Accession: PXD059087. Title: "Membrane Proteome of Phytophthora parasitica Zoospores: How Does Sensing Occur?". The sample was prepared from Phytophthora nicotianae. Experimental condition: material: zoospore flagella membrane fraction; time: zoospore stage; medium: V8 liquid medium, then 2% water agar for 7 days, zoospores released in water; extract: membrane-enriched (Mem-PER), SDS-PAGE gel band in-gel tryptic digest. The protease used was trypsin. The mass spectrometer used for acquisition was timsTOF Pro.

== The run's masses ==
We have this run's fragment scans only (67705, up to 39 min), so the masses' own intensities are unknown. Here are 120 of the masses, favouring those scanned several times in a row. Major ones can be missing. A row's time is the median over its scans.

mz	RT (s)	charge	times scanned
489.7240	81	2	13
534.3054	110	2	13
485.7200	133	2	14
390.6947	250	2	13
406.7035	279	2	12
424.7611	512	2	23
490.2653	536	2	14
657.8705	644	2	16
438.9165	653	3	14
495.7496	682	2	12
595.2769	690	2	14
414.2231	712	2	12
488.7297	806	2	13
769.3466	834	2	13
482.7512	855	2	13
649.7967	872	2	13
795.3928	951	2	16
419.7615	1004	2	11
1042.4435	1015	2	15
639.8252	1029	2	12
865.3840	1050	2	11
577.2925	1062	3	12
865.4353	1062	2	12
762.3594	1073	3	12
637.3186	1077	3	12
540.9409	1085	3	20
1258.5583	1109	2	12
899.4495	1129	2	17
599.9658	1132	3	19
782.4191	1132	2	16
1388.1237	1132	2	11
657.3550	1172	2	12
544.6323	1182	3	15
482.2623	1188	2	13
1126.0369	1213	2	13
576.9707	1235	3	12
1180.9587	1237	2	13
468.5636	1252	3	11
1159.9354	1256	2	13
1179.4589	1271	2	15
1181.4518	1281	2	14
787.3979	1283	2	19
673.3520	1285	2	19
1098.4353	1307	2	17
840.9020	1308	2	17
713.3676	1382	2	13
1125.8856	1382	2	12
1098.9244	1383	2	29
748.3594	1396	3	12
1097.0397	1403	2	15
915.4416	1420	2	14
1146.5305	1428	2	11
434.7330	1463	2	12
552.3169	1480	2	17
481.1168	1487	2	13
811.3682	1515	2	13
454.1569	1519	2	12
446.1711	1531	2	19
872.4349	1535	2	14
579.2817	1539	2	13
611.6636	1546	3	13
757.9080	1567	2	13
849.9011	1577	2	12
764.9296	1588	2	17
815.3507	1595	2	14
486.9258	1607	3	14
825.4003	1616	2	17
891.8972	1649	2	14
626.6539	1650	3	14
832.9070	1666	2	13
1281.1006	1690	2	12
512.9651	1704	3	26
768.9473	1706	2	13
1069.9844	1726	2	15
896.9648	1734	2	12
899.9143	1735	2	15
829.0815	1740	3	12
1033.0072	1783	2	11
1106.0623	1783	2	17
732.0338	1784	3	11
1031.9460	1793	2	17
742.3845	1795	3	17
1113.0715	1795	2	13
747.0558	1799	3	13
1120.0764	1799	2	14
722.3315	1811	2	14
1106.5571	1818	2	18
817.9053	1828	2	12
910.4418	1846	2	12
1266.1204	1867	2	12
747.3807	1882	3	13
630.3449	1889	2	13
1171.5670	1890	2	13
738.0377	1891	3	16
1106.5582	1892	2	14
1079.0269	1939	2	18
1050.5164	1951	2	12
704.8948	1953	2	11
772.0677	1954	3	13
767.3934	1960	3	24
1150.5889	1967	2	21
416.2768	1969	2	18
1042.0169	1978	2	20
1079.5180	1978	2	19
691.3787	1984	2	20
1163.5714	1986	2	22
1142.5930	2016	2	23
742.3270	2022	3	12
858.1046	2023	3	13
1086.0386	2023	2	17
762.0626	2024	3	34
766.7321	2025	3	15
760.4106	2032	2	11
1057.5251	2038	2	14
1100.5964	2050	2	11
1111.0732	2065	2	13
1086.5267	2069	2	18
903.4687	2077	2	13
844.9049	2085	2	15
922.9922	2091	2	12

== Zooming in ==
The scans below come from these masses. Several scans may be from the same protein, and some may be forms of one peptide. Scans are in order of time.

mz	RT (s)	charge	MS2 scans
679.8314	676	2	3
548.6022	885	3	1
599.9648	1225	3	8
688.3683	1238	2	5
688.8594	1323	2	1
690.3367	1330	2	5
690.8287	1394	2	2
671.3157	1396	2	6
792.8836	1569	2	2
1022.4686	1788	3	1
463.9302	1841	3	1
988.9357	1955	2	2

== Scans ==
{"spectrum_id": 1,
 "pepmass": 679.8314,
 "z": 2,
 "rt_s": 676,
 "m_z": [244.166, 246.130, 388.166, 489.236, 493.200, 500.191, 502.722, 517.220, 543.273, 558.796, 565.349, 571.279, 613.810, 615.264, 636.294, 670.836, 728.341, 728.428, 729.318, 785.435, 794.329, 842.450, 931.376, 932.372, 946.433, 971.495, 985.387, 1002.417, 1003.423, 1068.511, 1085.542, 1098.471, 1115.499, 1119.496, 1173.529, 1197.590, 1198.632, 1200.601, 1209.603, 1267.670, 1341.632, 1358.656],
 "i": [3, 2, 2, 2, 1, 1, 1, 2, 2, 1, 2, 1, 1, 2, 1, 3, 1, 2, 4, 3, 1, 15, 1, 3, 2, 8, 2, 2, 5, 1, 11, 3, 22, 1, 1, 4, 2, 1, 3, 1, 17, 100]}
First choice: C[Carbamidomethyl]LNEGGYHAIPK
Match confidence: 0.99
Source protein: Electron transfer flavoprotein-ubiquinone oxidoreductase (L914_13662, W2IK50)
Annotation:
- y2, 244.17
- a2, 246.13
- b3, 388.17
- b9-NH3++, 493.20
- y10++, 543.27
- y5, 565.35
- precursor-H2O++, 670.84
- y7, 785.44
- b7, 794.33
- y8, 842.45
- b8, 931.38
- y9, 971.50
- b9-NH3, 985.39
- b9, 1002.42
- y10-NH3, 1068.51
- y10, 1085.54
- b10-NH3, 1098.47
- b10, 1115.50
- y11, 1198.63
- precursor, 1358.66

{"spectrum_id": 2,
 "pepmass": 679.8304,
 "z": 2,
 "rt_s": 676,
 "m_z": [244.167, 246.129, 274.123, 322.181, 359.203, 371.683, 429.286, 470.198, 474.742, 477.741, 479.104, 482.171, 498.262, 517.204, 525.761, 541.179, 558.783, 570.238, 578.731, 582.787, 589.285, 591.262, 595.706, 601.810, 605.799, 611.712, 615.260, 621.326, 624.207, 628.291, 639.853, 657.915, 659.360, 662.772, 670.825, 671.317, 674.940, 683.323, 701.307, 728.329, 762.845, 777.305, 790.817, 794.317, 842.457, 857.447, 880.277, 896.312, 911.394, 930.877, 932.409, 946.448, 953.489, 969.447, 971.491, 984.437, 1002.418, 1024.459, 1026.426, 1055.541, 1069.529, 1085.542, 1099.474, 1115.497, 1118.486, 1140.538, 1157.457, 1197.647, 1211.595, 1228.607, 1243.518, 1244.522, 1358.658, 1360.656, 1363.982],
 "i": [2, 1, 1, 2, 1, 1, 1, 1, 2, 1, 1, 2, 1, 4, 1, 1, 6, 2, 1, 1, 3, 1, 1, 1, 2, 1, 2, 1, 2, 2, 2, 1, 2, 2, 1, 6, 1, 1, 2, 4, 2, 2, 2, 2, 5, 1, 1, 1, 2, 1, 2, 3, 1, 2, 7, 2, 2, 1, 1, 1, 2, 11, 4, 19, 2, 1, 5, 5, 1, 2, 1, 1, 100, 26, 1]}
Same precursor as scan 1 and at about the same time. Recurring here: that scan's b7, b9, b10, y2, y8, y9 and y10.
First choice: C[Carbamidomethyl]LNEGGYHAIPK
Match confidence: 0.99
Source protein: Electron transfer flavoprotein-ubiquinone oxidoreductase (L914_13662, W2IK50)
Annotation:
- y2, 244.17
- a2, 246.13
- b2, 274.12
- y9-NH3++, 477.74
- b4, 517.20
- precursor-H2O++, 670.83
- precursor-NH3++, 671.32
- b7, 794.32
- y8, 842.46
- y9-H2O, 953.49
- y9, 971.49
- b9, 1002.42
- y10, 1085.54
- b10, 1115.50
- precursor, 1358.66

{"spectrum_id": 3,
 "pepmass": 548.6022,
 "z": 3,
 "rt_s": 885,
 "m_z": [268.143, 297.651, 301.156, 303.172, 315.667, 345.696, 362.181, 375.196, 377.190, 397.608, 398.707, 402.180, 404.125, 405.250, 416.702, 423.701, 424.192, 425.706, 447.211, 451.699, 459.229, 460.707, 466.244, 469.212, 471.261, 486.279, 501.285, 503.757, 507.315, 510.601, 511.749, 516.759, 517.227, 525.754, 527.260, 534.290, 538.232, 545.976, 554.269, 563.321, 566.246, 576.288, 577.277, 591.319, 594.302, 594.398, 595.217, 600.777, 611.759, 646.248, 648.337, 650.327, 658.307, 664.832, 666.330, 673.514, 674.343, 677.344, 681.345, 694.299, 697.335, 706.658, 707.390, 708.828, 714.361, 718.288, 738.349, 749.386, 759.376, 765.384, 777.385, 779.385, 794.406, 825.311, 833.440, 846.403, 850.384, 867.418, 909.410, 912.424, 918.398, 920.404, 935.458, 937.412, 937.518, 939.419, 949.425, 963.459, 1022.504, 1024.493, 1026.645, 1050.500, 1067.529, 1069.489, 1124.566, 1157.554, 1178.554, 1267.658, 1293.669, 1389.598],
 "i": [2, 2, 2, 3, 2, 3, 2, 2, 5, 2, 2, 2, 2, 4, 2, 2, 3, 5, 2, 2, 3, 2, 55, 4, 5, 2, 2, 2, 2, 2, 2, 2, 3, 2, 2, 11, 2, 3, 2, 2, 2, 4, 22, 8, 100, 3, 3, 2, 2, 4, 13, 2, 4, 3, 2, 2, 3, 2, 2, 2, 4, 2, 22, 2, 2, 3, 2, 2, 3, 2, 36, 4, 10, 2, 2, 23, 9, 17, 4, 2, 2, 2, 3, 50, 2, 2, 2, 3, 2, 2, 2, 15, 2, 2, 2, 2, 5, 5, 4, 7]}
First choice: KYLEGGEC[Carbamidomethyl]IQYGAR
Match confidence: 0.99
Source protein: Electron transfer flavoprotein-ubiquinone oxidoreductase (L914_13662, W2IK50)
Annotation:
- y5++, 297.65
- y3, 303.17
- b6-H2O++, 315.67
- internal C[Carbamidomethyl]IQ, 402.18
- internal GGEC[Carbamidomethyl], 404.13
- b3, 405.25
- y4, 466.24
- b8++, 469.21
- b9-NH3++, 517.23
- b9++, 525.75
- b4, 534.29
- a5, 563.32
- y5-NH3, 577.28
- b5, 591.32
- y5, 594.30
- y11-NH3++, 611.76
- b6, 648.34
- y6, 707.39
- a7, 749.39
- b7-H2O, 759.38
- b7, 777.39
- y7-NH3, 850.38
- y7, 867.42
- b8, 937.41
- a9, 1022.50
- b9, 1050.50
- b10, 1178.55

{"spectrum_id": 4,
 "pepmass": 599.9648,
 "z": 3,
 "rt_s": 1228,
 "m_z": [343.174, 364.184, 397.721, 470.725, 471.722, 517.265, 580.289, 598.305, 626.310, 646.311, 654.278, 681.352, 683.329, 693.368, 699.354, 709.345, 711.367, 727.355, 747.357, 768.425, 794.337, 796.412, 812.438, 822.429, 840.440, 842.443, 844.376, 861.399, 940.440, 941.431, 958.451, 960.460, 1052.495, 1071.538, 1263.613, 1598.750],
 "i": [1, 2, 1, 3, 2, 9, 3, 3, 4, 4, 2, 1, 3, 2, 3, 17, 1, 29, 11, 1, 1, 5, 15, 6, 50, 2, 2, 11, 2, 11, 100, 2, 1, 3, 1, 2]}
First choice: GREPWTIPNTEPDSAK
Match confidence: 0.99
Source protein: Electron transfer flavoprotein-ubiquinone oxidoreductase (L914_13662, W2IK50)
Annotation:
- b3, 343.17
- b6++, 364.18
- y9-H2O++, 470.73
- y5, 517.27
- b5, 626.31
- y6, 646.31
- internal PNTEPD, 654.28
- b6-H2O, 709.35
- b6, 727.36
- y7, 747.36
- b7-H2O, 822.43
- b7, 840.44
- y8-NH3, 844.38
- y8, 861.40
- y9-H2O, 940.44
- y9-NH3, 941.43
- y9, 958.45
- y10, 1071.54
- b11-H2O, 1263.61

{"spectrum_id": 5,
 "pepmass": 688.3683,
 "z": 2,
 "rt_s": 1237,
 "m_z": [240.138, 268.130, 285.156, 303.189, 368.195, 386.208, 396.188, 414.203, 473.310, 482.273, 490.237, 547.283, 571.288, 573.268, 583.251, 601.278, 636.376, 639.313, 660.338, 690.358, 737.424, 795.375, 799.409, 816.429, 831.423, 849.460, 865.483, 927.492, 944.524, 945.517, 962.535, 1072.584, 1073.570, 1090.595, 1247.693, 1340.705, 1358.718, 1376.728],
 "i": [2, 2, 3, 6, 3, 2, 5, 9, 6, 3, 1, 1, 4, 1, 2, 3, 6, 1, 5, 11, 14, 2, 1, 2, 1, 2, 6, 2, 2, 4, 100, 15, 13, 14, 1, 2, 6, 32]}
First choice: EGVQPQTYGIGVK
Match confidence: 0.99
Source protein: Electron transfer flavoprotein-ubiquinone oxidoreductase (L914_13662, W2IK50)
Annotation:
- b3-H2O, 268.13
- internal GVQ, 285.16
- a4, 386.21
- b4-H2O, 396.19
- b4, 414.20
- y5, 473.31
- y6, 636.38
- b6, 639.31
- internal PQTYGI, 660.34
- y7, 737.42
- y8, 865.48
- y9-H2O, 944.52
- y9-NH3, 945.52
- y9, 962.54
- y10-H2O, 1072.58
- y10-NH3, 1073.57
- y10, 1090.60

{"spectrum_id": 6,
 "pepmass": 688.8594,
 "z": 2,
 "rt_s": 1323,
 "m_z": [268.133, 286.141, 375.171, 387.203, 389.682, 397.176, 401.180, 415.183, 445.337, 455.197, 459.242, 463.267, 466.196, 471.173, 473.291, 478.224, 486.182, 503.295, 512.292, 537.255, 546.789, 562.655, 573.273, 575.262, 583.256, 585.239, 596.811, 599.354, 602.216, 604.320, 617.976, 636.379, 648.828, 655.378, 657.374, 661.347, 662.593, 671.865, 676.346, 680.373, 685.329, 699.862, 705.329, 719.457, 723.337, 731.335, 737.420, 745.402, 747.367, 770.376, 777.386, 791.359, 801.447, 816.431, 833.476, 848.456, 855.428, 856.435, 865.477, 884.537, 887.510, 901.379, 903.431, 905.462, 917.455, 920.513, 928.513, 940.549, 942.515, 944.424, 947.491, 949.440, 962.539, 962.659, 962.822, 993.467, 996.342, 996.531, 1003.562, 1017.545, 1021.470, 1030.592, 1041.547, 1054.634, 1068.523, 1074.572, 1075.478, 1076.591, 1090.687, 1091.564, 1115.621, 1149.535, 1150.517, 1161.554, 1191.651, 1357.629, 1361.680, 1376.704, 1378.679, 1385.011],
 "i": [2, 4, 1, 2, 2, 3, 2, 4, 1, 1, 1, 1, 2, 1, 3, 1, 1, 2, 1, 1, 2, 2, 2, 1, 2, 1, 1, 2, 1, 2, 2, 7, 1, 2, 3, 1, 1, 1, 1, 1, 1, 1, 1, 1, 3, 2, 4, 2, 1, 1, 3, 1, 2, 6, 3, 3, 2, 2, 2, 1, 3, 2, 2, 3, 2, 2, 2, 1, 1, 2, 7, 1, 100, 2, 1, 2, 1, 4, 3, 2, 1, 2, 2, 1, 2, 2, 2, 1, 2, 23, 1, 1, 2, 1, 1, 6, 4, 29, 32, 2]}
Compared with scan 5, this peptide measures about 0.98 Da heavier. Recurring here: that scan's y6, y7, y8 and y9. Moved by the same mass: scan 5's b4 to 415.18, y10 to 1091.56.
First choice: EGVQ[Deamidated]PQTYGIGVK
Match confidence: 0.85
Source protein: Electron transfer flavoprotein-ubiquinone oxidoreductase (L914_13662, W2IK50)
Annotation:
- b3-H2O, 268.13
- b3, 286.14
- b4-H2O, 397.18
- b4, 415.18
- y6, 636.38
- b7-H2O, 723.34
- y7, 737.42
- y8-NH3, 848.46
- y8, 865.48
- y9, 962.54
- y10, 1091.56
- precursor, 1376.70

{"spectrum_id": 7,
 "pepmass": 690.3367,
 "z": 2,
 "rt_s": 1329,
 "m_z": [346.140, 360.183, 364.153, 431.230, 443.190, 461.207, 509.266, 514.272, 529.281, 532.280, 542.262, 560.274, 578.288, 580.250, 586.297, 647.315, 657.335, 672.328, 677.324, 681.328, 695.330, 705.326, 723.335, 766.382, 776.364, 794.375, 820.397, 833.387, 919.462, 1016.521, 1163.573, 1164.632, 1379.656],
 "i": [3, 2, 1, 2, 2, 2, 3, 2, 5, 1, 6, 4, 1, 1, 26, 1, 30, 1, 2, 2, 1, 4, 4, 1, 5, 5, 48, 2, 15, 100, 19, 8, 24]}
First choice: ESFPVYAGPEQR
Match confidence: 0.99
Source protein: Electron transfer flavoprotein-ubiquinone oxidoreductase (L914_13662, W2IK50)
Annotation:
- b3-H2O, 346.14
- b3, 364.15
- internal SFPV, 431.23
- b4-H2O, 443.19
- b4, 461.21
- y4, 529.28
- a5, 532.28
- b5-H2O, 542.26
- b5, 560.27
- y5, 586.30
- y6, 657.34
- precursor-H2O++, 681.33
- b6-H2O, 705.33
- b6, 723.34
- a7, 766.38
- b7-H2O, 776.36
- b7, 794.38
- y7, 820.40
- b8-H2O, 833.39
- y8, 919.46
- y9, 1016.52
- y10, 1163.57
- precursor, 1379.66

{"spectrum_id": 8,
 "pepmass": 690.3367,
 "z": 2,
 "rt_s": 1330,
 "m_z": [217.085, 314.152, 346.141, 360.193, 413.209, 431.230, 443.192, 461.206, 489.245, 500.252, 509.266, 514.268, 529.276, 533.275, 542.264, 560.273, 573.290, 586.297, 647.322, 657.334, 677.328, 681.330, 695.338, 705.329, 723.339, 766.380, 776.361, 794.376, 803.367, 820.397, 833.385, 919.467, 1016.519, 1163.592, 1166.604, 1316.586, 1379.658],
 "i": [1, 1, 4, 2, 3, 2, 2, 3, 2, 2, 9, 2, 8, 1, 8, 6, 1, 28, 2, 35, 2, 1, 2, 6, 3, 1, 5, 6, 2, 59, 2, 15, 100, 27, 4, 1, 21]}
Same precursor as scan 7 and at about the same time. Shared peaks include scan 7's b7, y4, y5, y6, y7, y8, y9 and y10.
First choice: ESFPVYAGPEQR
Match confidence: 0.99
Source protein: Electron transfer flavoprotein-ubiquinone oxidoreductase (L914_13662, W2IK50)
Annotation:
- b2, 217.09
- b3-H2O, 346.14
- internal PVY, 360.19
- internal SFPV, 431.23
- b4-H2O, 443.19
- b4, 461.21
- y9-NH3++, 500.25
- y4, 529.28
- b5-H2O, 542.26
- b5, 560.27
- y10-H2O++, 573.29
- y5, 586.30
- y6, 657.33
- precursor-H2O++, 681.33
- b6-H2O, 705.33
- b6, 723.34
- a7, 766.38
- b7-H2O, 776.36
- b7, 794.38
- y7-NH3, 803.37
- y7, 820.40
- b8-H2O, 833.39
- y8, 919.47
- y9, 1016.52
- y10, 1163.59
- precursor, 1379.66

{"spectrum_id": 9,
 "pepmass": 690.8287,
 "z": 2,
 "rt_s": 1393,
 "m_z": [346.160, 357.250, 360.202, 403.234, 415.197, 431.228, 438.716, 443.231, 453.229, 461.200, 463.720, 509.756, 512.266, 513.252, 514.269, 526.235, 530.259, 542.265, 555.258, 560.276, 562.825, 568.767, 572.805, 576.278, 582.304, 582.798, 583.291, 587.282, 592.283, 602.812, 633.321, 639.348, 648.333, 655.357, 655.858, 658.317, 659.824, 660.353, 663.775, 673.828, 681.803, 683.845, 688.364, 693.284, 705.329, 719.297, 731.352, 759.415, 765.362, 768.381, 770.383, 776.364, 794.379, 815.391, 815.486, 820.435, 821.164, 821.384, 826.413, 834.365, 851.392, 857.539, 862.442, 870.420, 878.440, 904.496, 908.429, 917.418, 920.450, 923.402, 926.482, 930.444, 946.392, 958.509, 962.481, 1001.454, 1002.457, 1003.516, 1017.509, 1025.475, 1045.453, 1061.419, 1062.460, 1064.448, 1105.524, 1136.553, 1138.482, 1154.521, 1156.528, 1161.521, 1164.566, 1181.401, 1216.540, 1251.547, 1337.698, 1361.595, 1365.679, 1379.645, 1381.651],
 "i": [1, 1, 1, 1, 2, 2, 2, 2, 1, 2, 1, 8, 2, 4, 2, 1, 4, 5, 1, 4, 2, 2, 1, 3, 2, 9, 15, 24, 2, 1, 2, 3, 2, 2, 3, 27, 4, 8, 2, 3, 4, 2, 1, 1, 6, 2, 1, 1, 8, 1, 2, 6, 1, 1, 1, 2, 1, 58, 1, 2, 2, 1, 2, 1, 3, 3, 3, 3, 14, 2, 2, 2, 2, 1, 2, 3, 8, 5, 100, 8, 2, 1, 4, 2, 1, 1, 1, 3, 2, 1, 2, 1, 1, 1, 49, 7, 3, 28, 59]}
Relative to scan 7, the neutral mass is about 0.98 Da heavier. Shared peaks include scan 7's b4, b5 and b7. Moved by the same mass: scan 7's y4 to 530.26, y5 to 587.28, y6 to 658.32, y7 to 821.38, y8 to 920.45.
First choice: ESFPVYAGPEQ[Deamidated]R
Match confidence: 0.95
Source protein: Electron transfer flavoprotein-ubiquinone oxidoreductase (L914_13662, W2IK50)
Annotation:
- y3-H2O, 415.20
- internal SFPV, 431.23
- b4, 461.20
- y4, 530.26
- b5-H2O, 542.27
- b5, 560.28
- y10++, 582.80
- y5, 587.28
- y6, 658.32
- b6-H2O, 705.33
- b7-H2O, 776.36
- b7, 794.38
- y7, 821.38
- b8, 851.39
- y8, 920.45
- b9-H2O, 930.44
- y9, 1017.51
- y10, 1164.57

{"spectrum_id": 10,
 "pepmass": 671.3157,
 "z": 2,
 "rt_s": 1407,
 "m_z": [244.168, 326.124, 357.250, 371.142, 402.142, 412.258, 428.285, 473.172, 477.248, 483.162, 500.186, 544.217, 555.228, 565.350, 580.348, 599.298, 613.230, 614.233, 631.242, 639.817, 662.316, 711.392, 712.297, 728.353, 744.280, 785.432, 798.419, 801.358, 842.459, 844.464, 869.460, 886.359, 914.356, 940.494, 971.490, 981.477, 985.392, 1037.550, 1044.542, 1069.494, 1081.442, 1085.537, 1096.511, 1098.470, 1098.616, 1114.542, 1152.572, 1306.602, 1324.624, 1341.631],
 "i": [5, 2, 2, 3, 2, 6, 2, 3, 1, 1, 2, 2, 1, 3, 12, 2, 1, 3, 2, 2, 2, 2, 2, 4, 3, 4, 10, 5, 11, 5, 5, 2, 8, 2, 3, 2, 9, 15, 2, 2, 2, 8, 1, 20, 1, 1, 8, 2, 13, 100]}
Relative to scan 2, this peptide measures about 17.03 Da lighter. Recurring here: that scan's y2, y8, y9 and y10. Shifted by that mass: that scan's b4 to 500.19, b9 to 985.39, b10 to 1098.47.
First choice: C[Pyro-carbamidomethyl]LNEGGYHAIPK
Match confidence: 0.75
Source protein: Electron transfer flavoprotein-ubiquinone oxidoreductase (L914_13662, W2IK50), if the peptide is right
Annotation:
- y2, 244.17
- y3, 357.25
- b3, 371.14
- y4, 428.29
- y9-H2O++, 477.25
- b4-NH3, 483.16
- b4, 500.19
- y5, 565.35
- b6, 614.23
- precursor-H2O++, 662.32
- y6-NH3, 711.39
- y7, 785.43
- y8, 842.46
- a8, 886.36
- b8, 914.36
- y9, 971.49
- b9, 985.39
- b10-NH3, 1081.44
- y10, 1085.54
- b10, 1098.47
- precursor, 1341.63

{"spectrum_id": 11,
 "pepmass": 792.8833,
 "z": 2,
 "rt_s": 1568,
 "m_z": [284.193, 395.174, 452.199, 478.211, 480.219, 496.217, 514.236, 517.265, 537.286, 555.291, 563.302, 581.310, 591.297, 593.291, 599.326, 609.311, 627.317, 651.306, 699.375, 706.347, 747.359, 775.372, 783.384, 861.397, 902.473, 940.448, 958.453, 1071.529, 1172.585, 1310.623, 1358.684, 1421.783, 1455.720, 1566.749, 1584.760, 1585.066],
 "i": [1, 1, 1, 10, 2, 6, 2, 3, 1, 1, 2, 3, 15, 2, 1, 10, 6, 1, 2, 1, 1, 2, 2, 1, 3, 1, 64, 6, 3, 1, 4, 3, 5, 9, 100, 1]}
Relative to scan 4, the neutral mass is about 213.12 Da lighter. The peaks in common include that scan's y5, y7, y8, y9 and y10. Moved by the same mass: scan 4's b6 to 514.24 (b4 here), b7 to 627.32 (b5 here).
First choice: EPWTIPNTEPDSAK
Match confidence: 0.99
Source protein: Electron transfer flavoprotein-ubiquinone oxidoreductase (L914_13662, W2IK50)
Annotation:
- b3-H2O, 395.17
- b4-H2O, 496.22
- b4, 514.24
- y5, 517.27
- a5, 599.33
- b5-H2O, 609.31
- b5, 627.32
- y7, 747.36
- y8, 861.40
- y9-H2O, 940.45
- y9, 958.45
- y10, 1071.53
- y11, 1172.59
- y12, 1358.68
- y13, 1455.72
- precursor, 1584.76

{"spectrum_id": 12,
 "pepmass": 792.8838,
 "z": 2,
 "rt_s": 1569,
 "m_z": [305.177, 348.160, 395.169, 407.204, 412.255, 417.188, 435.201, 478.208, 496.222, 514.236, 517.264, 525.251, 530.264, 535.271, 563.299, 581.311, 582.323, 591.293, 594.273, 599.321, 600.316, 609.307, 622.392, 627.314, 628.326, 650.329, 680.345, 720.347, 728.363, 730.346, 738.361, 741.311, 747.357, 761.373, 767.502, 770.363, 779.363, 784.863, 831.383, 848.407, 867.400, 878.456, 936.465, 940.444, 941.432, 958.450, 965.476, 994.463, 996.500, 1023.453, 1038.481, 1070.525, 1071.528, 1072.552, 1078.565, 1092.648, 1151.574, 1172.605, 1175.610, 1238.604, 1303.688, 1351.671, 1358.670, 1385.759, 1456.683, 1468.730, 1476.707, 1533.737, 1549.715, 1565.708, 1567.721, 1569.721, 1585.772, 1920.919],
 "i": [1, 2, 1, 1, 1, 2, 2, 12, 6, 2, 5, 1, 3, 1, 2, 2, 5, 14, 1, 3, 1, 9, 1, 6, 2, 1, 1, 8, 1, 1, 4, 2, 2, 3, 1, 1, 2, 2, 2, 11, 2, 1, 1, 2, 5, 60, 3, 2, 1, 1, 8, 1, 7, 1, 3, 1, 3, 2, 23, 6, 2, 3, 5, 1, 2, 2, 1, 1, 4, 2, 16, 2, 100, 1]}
The same precursor as scan 11 and at about the same time. Shared peaks include that scan's b4, b5, y5, y7, y9, y10 and y12.
First choice: EPWTIPNTEPDSAK
Match confidence: 0.99
Source protein: Electron transfer flavoprotein-ubiquinone oxidoreductase (L914_13662, W2IK50)
Annotation:
- y3, 305.18
- b3-H2O, 395.17
- b4-H2O, 496.22
- b4, 514.24
- y5, 517.26
- a5, 599.32
- b5-H2O, 609.31
- b5, 627.31
- y13++, 728.36
- y7, 747.36
- y9-H2O, 940.44
- y9-NH3, 941.43
- y9, 958.45
- y10, 1071.53
- y12, 1358.67

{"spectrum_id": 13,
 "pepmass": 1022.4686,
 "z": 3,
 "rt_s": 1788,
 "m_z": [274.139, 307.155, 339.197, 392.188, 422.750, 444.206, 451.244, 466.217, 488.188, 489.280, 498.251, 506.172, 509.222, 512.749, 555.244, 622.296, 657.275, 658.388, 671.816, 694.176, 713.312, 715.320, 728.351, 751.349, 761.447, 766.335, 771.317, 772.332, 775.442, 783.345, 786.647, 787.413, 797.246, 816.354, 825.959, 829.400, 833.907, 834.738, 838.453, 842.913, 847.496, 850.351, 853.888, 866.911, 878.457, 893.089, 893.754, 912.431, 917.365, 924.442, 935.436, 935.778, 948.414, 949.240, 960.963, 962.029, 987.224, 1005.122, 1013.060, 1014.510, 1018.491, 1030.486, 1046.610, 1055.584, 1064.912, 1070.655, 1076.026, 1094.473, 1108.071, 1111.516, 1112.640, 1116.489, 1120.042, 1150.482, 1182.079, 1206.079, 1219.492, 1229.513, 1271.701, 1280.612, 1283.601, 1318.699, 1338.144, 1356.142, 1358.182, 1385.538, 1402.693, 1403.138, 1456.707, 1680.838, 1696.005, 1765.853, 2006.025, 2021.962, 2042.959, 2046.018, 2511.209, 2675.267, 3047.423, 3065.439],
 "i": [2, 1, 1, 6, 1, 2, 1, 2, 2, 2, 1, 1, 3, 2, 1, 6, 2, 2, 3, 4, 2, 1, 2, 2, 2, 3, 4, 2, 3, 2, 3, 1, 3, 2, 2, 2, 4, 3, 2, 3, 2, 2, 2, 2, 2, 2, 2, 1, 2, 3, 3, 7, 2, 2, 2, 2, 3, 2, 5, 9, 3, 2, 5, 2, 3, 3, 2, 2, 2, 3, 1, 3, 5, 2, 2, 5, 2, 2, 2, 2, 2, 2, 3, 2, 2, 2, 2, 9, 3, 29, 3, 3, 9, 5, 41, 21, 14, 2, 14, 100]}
First choice: VYEYTDGSEANGVPQLVINAQNC[Carbamidomethyl]VHC[Carbamidomethyl]K
Match confidence: 0.90
Source protein: Electron transfer flavoprotein-ubiquinone oxidoreductase (L914_13662, W2IK50)
Annotation:
- b3, 392.19
- y3, 444.21
- b4, 555.24
- y10++, 622.30
- y11++, 671.82
- y12++, 728.35
- b6, 771.32
- y19++, 1076.03
- b11, 1229.51
- y14, 1680.84
- y18, 2021.96
- y23, 2511.21

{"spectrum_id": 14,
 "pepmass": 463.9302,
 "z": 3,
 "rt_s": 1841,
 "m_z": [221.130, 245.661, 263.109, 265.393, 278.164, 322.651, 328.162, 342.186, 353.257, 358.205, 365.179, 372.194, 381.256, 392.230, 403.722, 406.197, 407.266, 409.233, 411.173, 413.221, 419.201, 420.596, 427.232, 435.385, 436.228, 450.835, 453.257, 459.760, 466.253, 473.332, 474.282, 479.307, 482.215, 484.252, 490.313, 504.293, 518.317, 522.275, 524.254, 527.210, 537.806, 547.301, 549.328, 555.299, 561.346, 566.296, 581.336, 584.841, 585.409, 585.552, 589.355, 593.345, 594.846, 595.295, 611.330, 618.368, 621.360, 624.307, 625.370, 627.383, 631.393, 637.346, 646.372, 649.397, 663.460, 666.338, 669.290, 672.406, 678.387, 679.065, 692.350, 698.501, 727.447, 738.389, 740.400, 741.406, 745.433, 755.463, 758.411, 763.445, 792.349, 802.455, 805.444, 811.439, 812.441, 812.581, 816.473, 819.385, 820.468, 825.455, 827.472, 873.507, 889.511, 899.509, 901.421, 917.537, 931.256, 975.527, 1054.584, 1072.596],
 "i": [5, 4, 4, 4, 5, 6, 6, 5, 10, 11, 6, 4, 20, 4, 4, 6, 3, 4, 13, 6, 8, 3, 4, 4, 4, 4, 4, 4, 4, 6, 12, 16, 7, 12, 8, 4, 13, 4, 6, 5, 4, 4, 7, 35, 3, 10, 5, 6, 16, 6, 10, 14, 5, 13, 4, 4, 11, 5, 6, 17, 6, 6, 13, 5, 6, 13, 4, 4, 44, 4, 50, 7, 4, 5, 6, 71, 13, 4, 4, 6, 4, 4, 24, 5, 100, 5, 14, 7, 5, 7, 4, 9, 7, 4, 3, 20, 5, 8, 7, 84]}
First choice: GFLPGLLHAGVATH
Match confidence: 0.99
Source protein: Electron transfer flavoprotein-ubiquinone oxidoreductase (L914_13662, W2IK50)
Annotation:
- y3, 328.16
- y11+++, 358.21
- b8-H2O++, 409.23
- y4, 427.23
- y9++, 459.76
- y5, 484.25
- y6, 555.30
- y12++, 593.35
- y7, 692.35
- y8, 805.44
- y10, 975.53
- y11-H2O, 1054.58
- y11, 1072.60

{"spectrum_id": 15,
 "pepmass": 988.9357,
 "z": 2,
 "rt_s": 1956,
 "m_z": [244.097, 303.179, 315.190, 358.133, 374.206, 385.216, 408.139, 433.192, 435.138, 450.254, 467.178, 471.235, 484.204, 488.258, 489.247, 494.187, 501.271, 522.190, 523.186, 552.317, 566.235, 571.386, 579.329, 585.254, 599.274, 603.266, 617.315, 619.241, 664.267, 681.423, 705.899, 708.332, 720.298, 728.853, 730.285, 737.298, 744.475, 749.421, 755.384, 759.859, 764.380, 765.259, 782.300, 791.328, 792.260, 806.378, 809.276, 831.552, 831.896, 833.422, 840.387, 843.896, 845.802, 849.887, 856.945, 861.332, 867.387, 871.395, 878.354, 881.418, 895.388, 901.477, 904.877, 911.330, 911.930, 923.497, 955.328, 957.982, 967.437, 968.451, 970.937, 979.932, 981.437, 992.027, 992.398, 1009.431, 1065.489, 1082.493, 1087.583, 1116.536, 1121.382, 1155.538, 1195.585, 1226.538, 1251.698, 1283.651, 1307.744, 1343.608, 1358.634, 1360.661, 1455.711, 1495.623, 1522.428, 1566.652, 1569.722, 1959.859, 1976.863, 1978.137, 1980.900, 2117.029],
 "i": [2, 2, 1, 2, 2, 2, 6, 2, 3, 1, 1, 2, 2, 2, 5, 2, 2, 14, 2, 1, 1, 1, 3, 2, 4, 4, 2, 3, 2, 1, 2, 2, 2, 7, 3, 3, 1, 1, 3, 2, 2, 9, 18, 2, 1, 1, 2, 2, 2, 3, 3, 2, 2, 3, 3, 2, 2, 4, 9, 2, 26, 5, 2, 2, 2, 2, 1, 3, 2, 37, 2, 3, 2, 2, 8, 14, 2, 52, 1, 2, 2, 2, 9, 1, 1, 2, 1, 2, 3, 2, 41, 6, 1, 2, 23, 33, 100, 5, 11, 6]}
First choice: DYENPYINPYEEFQR
Match confidence: 0.99
Source protein: Electron transfer flavoprotein-ubiquinone oxidoreductase (L914_13662, W2IK50)
Annotation:
- y2, 303.18
- internal PYI, 374.21
- b3, 408.14
- y3, 450.25
- a4, 494.19
- b4, 522.19
- b5, 619.24
- y5, 708.33
- b6-NH3, 765.26
- b6, 782.30
- y13++, 849.89
- a7, 867.39
- y6, 871.40
- b7-NH3, 878.35
- b7, 895.39
- y7, 968.45
- precursor-H2O++, 979.93
- a8, 981.44
- b8-NH3, 992.40
- b8, 1009.43
- y8, 1082.49
- y9, 1195.59
- y10, 1358.63
- y11, 1455.71
- y12, 1569.72
- precursor, 1976.86

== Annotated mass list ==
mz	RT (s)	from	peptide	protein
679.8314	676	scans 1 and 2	C[Carbamidomethyl]LNEGGYHAIPK	Electron transfer flavoprotein-ubiquinone oxidoreductase (W2IK50)
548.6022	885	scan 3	KYLEGGEC[Carbamidomethyl]IQYGAR	Electron transfer flavoprotein-ubiquinone oxidoreductase (W2IK50)
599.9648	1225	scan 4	GREPWTIPNTEPDSAK	Electron transfer flavoprotein-ubiquinone oxidoreductase (W2IK50)
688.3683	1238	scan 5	EGVQPQTYGIGVK	Electron transfer flavoprotein-ubiquinone oxidoreductase (W2IK50)
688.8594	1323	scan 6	EGVQ[Deamidated]PQTYGIGVK	Electron transfer flavoprotein-ubiquinone oxidoreductase (W2IK50)
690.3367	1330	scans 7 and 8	ESFPVYAGPEQR	Electron transfer flavoprotein-ubiquinone oxidoreductase (W2IK50)
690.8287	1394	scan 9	ESFPVYAGPEQ[Deamidated]R	Electron transfer flavoprotein-ubiquinone oxidoreductase (W2IK50)
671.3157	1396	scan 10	C[Pyro-carbamidomethyl]LNEGGYHAIPK (uncertain)	Electron transfer flavoprotein-ubiquinone oxidoreductase (W2IK50), if the peptide is right
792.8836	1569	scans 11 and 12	EPWTIPNTEPDSAK	Electron transfer flavoprotein-ubiquinone oxidoreductase (W2IK50)
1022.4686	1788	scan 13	VYEYTDGSEANGVPQLVINAQNC[Carbamidomethyl]VHC[Carbamidomethyl]K	Electron transfer flavoprotein-ubiquinone oxidoreductase (W2IK50)
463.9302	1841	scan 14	GFLPGLLHAGVATH	Electron transfer flavoprotein-ubiquinone oxidoreductase (W2IK50)
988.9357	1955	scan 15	DYENPYINPYEEFQR	Electron transfer flavoprotein-ubiquinone oxidoreductase (W2IK50)

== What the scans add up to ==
- Scans 1, 2, 3, 4, 5, 6, 7, 8, 9, 11, 12, 13, 14 and 15: 9 peptides of Electron transfer flavoprotein-ubiquinone oxidoreductase (L914_13662, W2IK50). These scans cover residues 245-257, 311-325, 334-359, 453-466, 470-485, 540-551 and 557-583 of its 610 residues. Scan 10 may belong here too.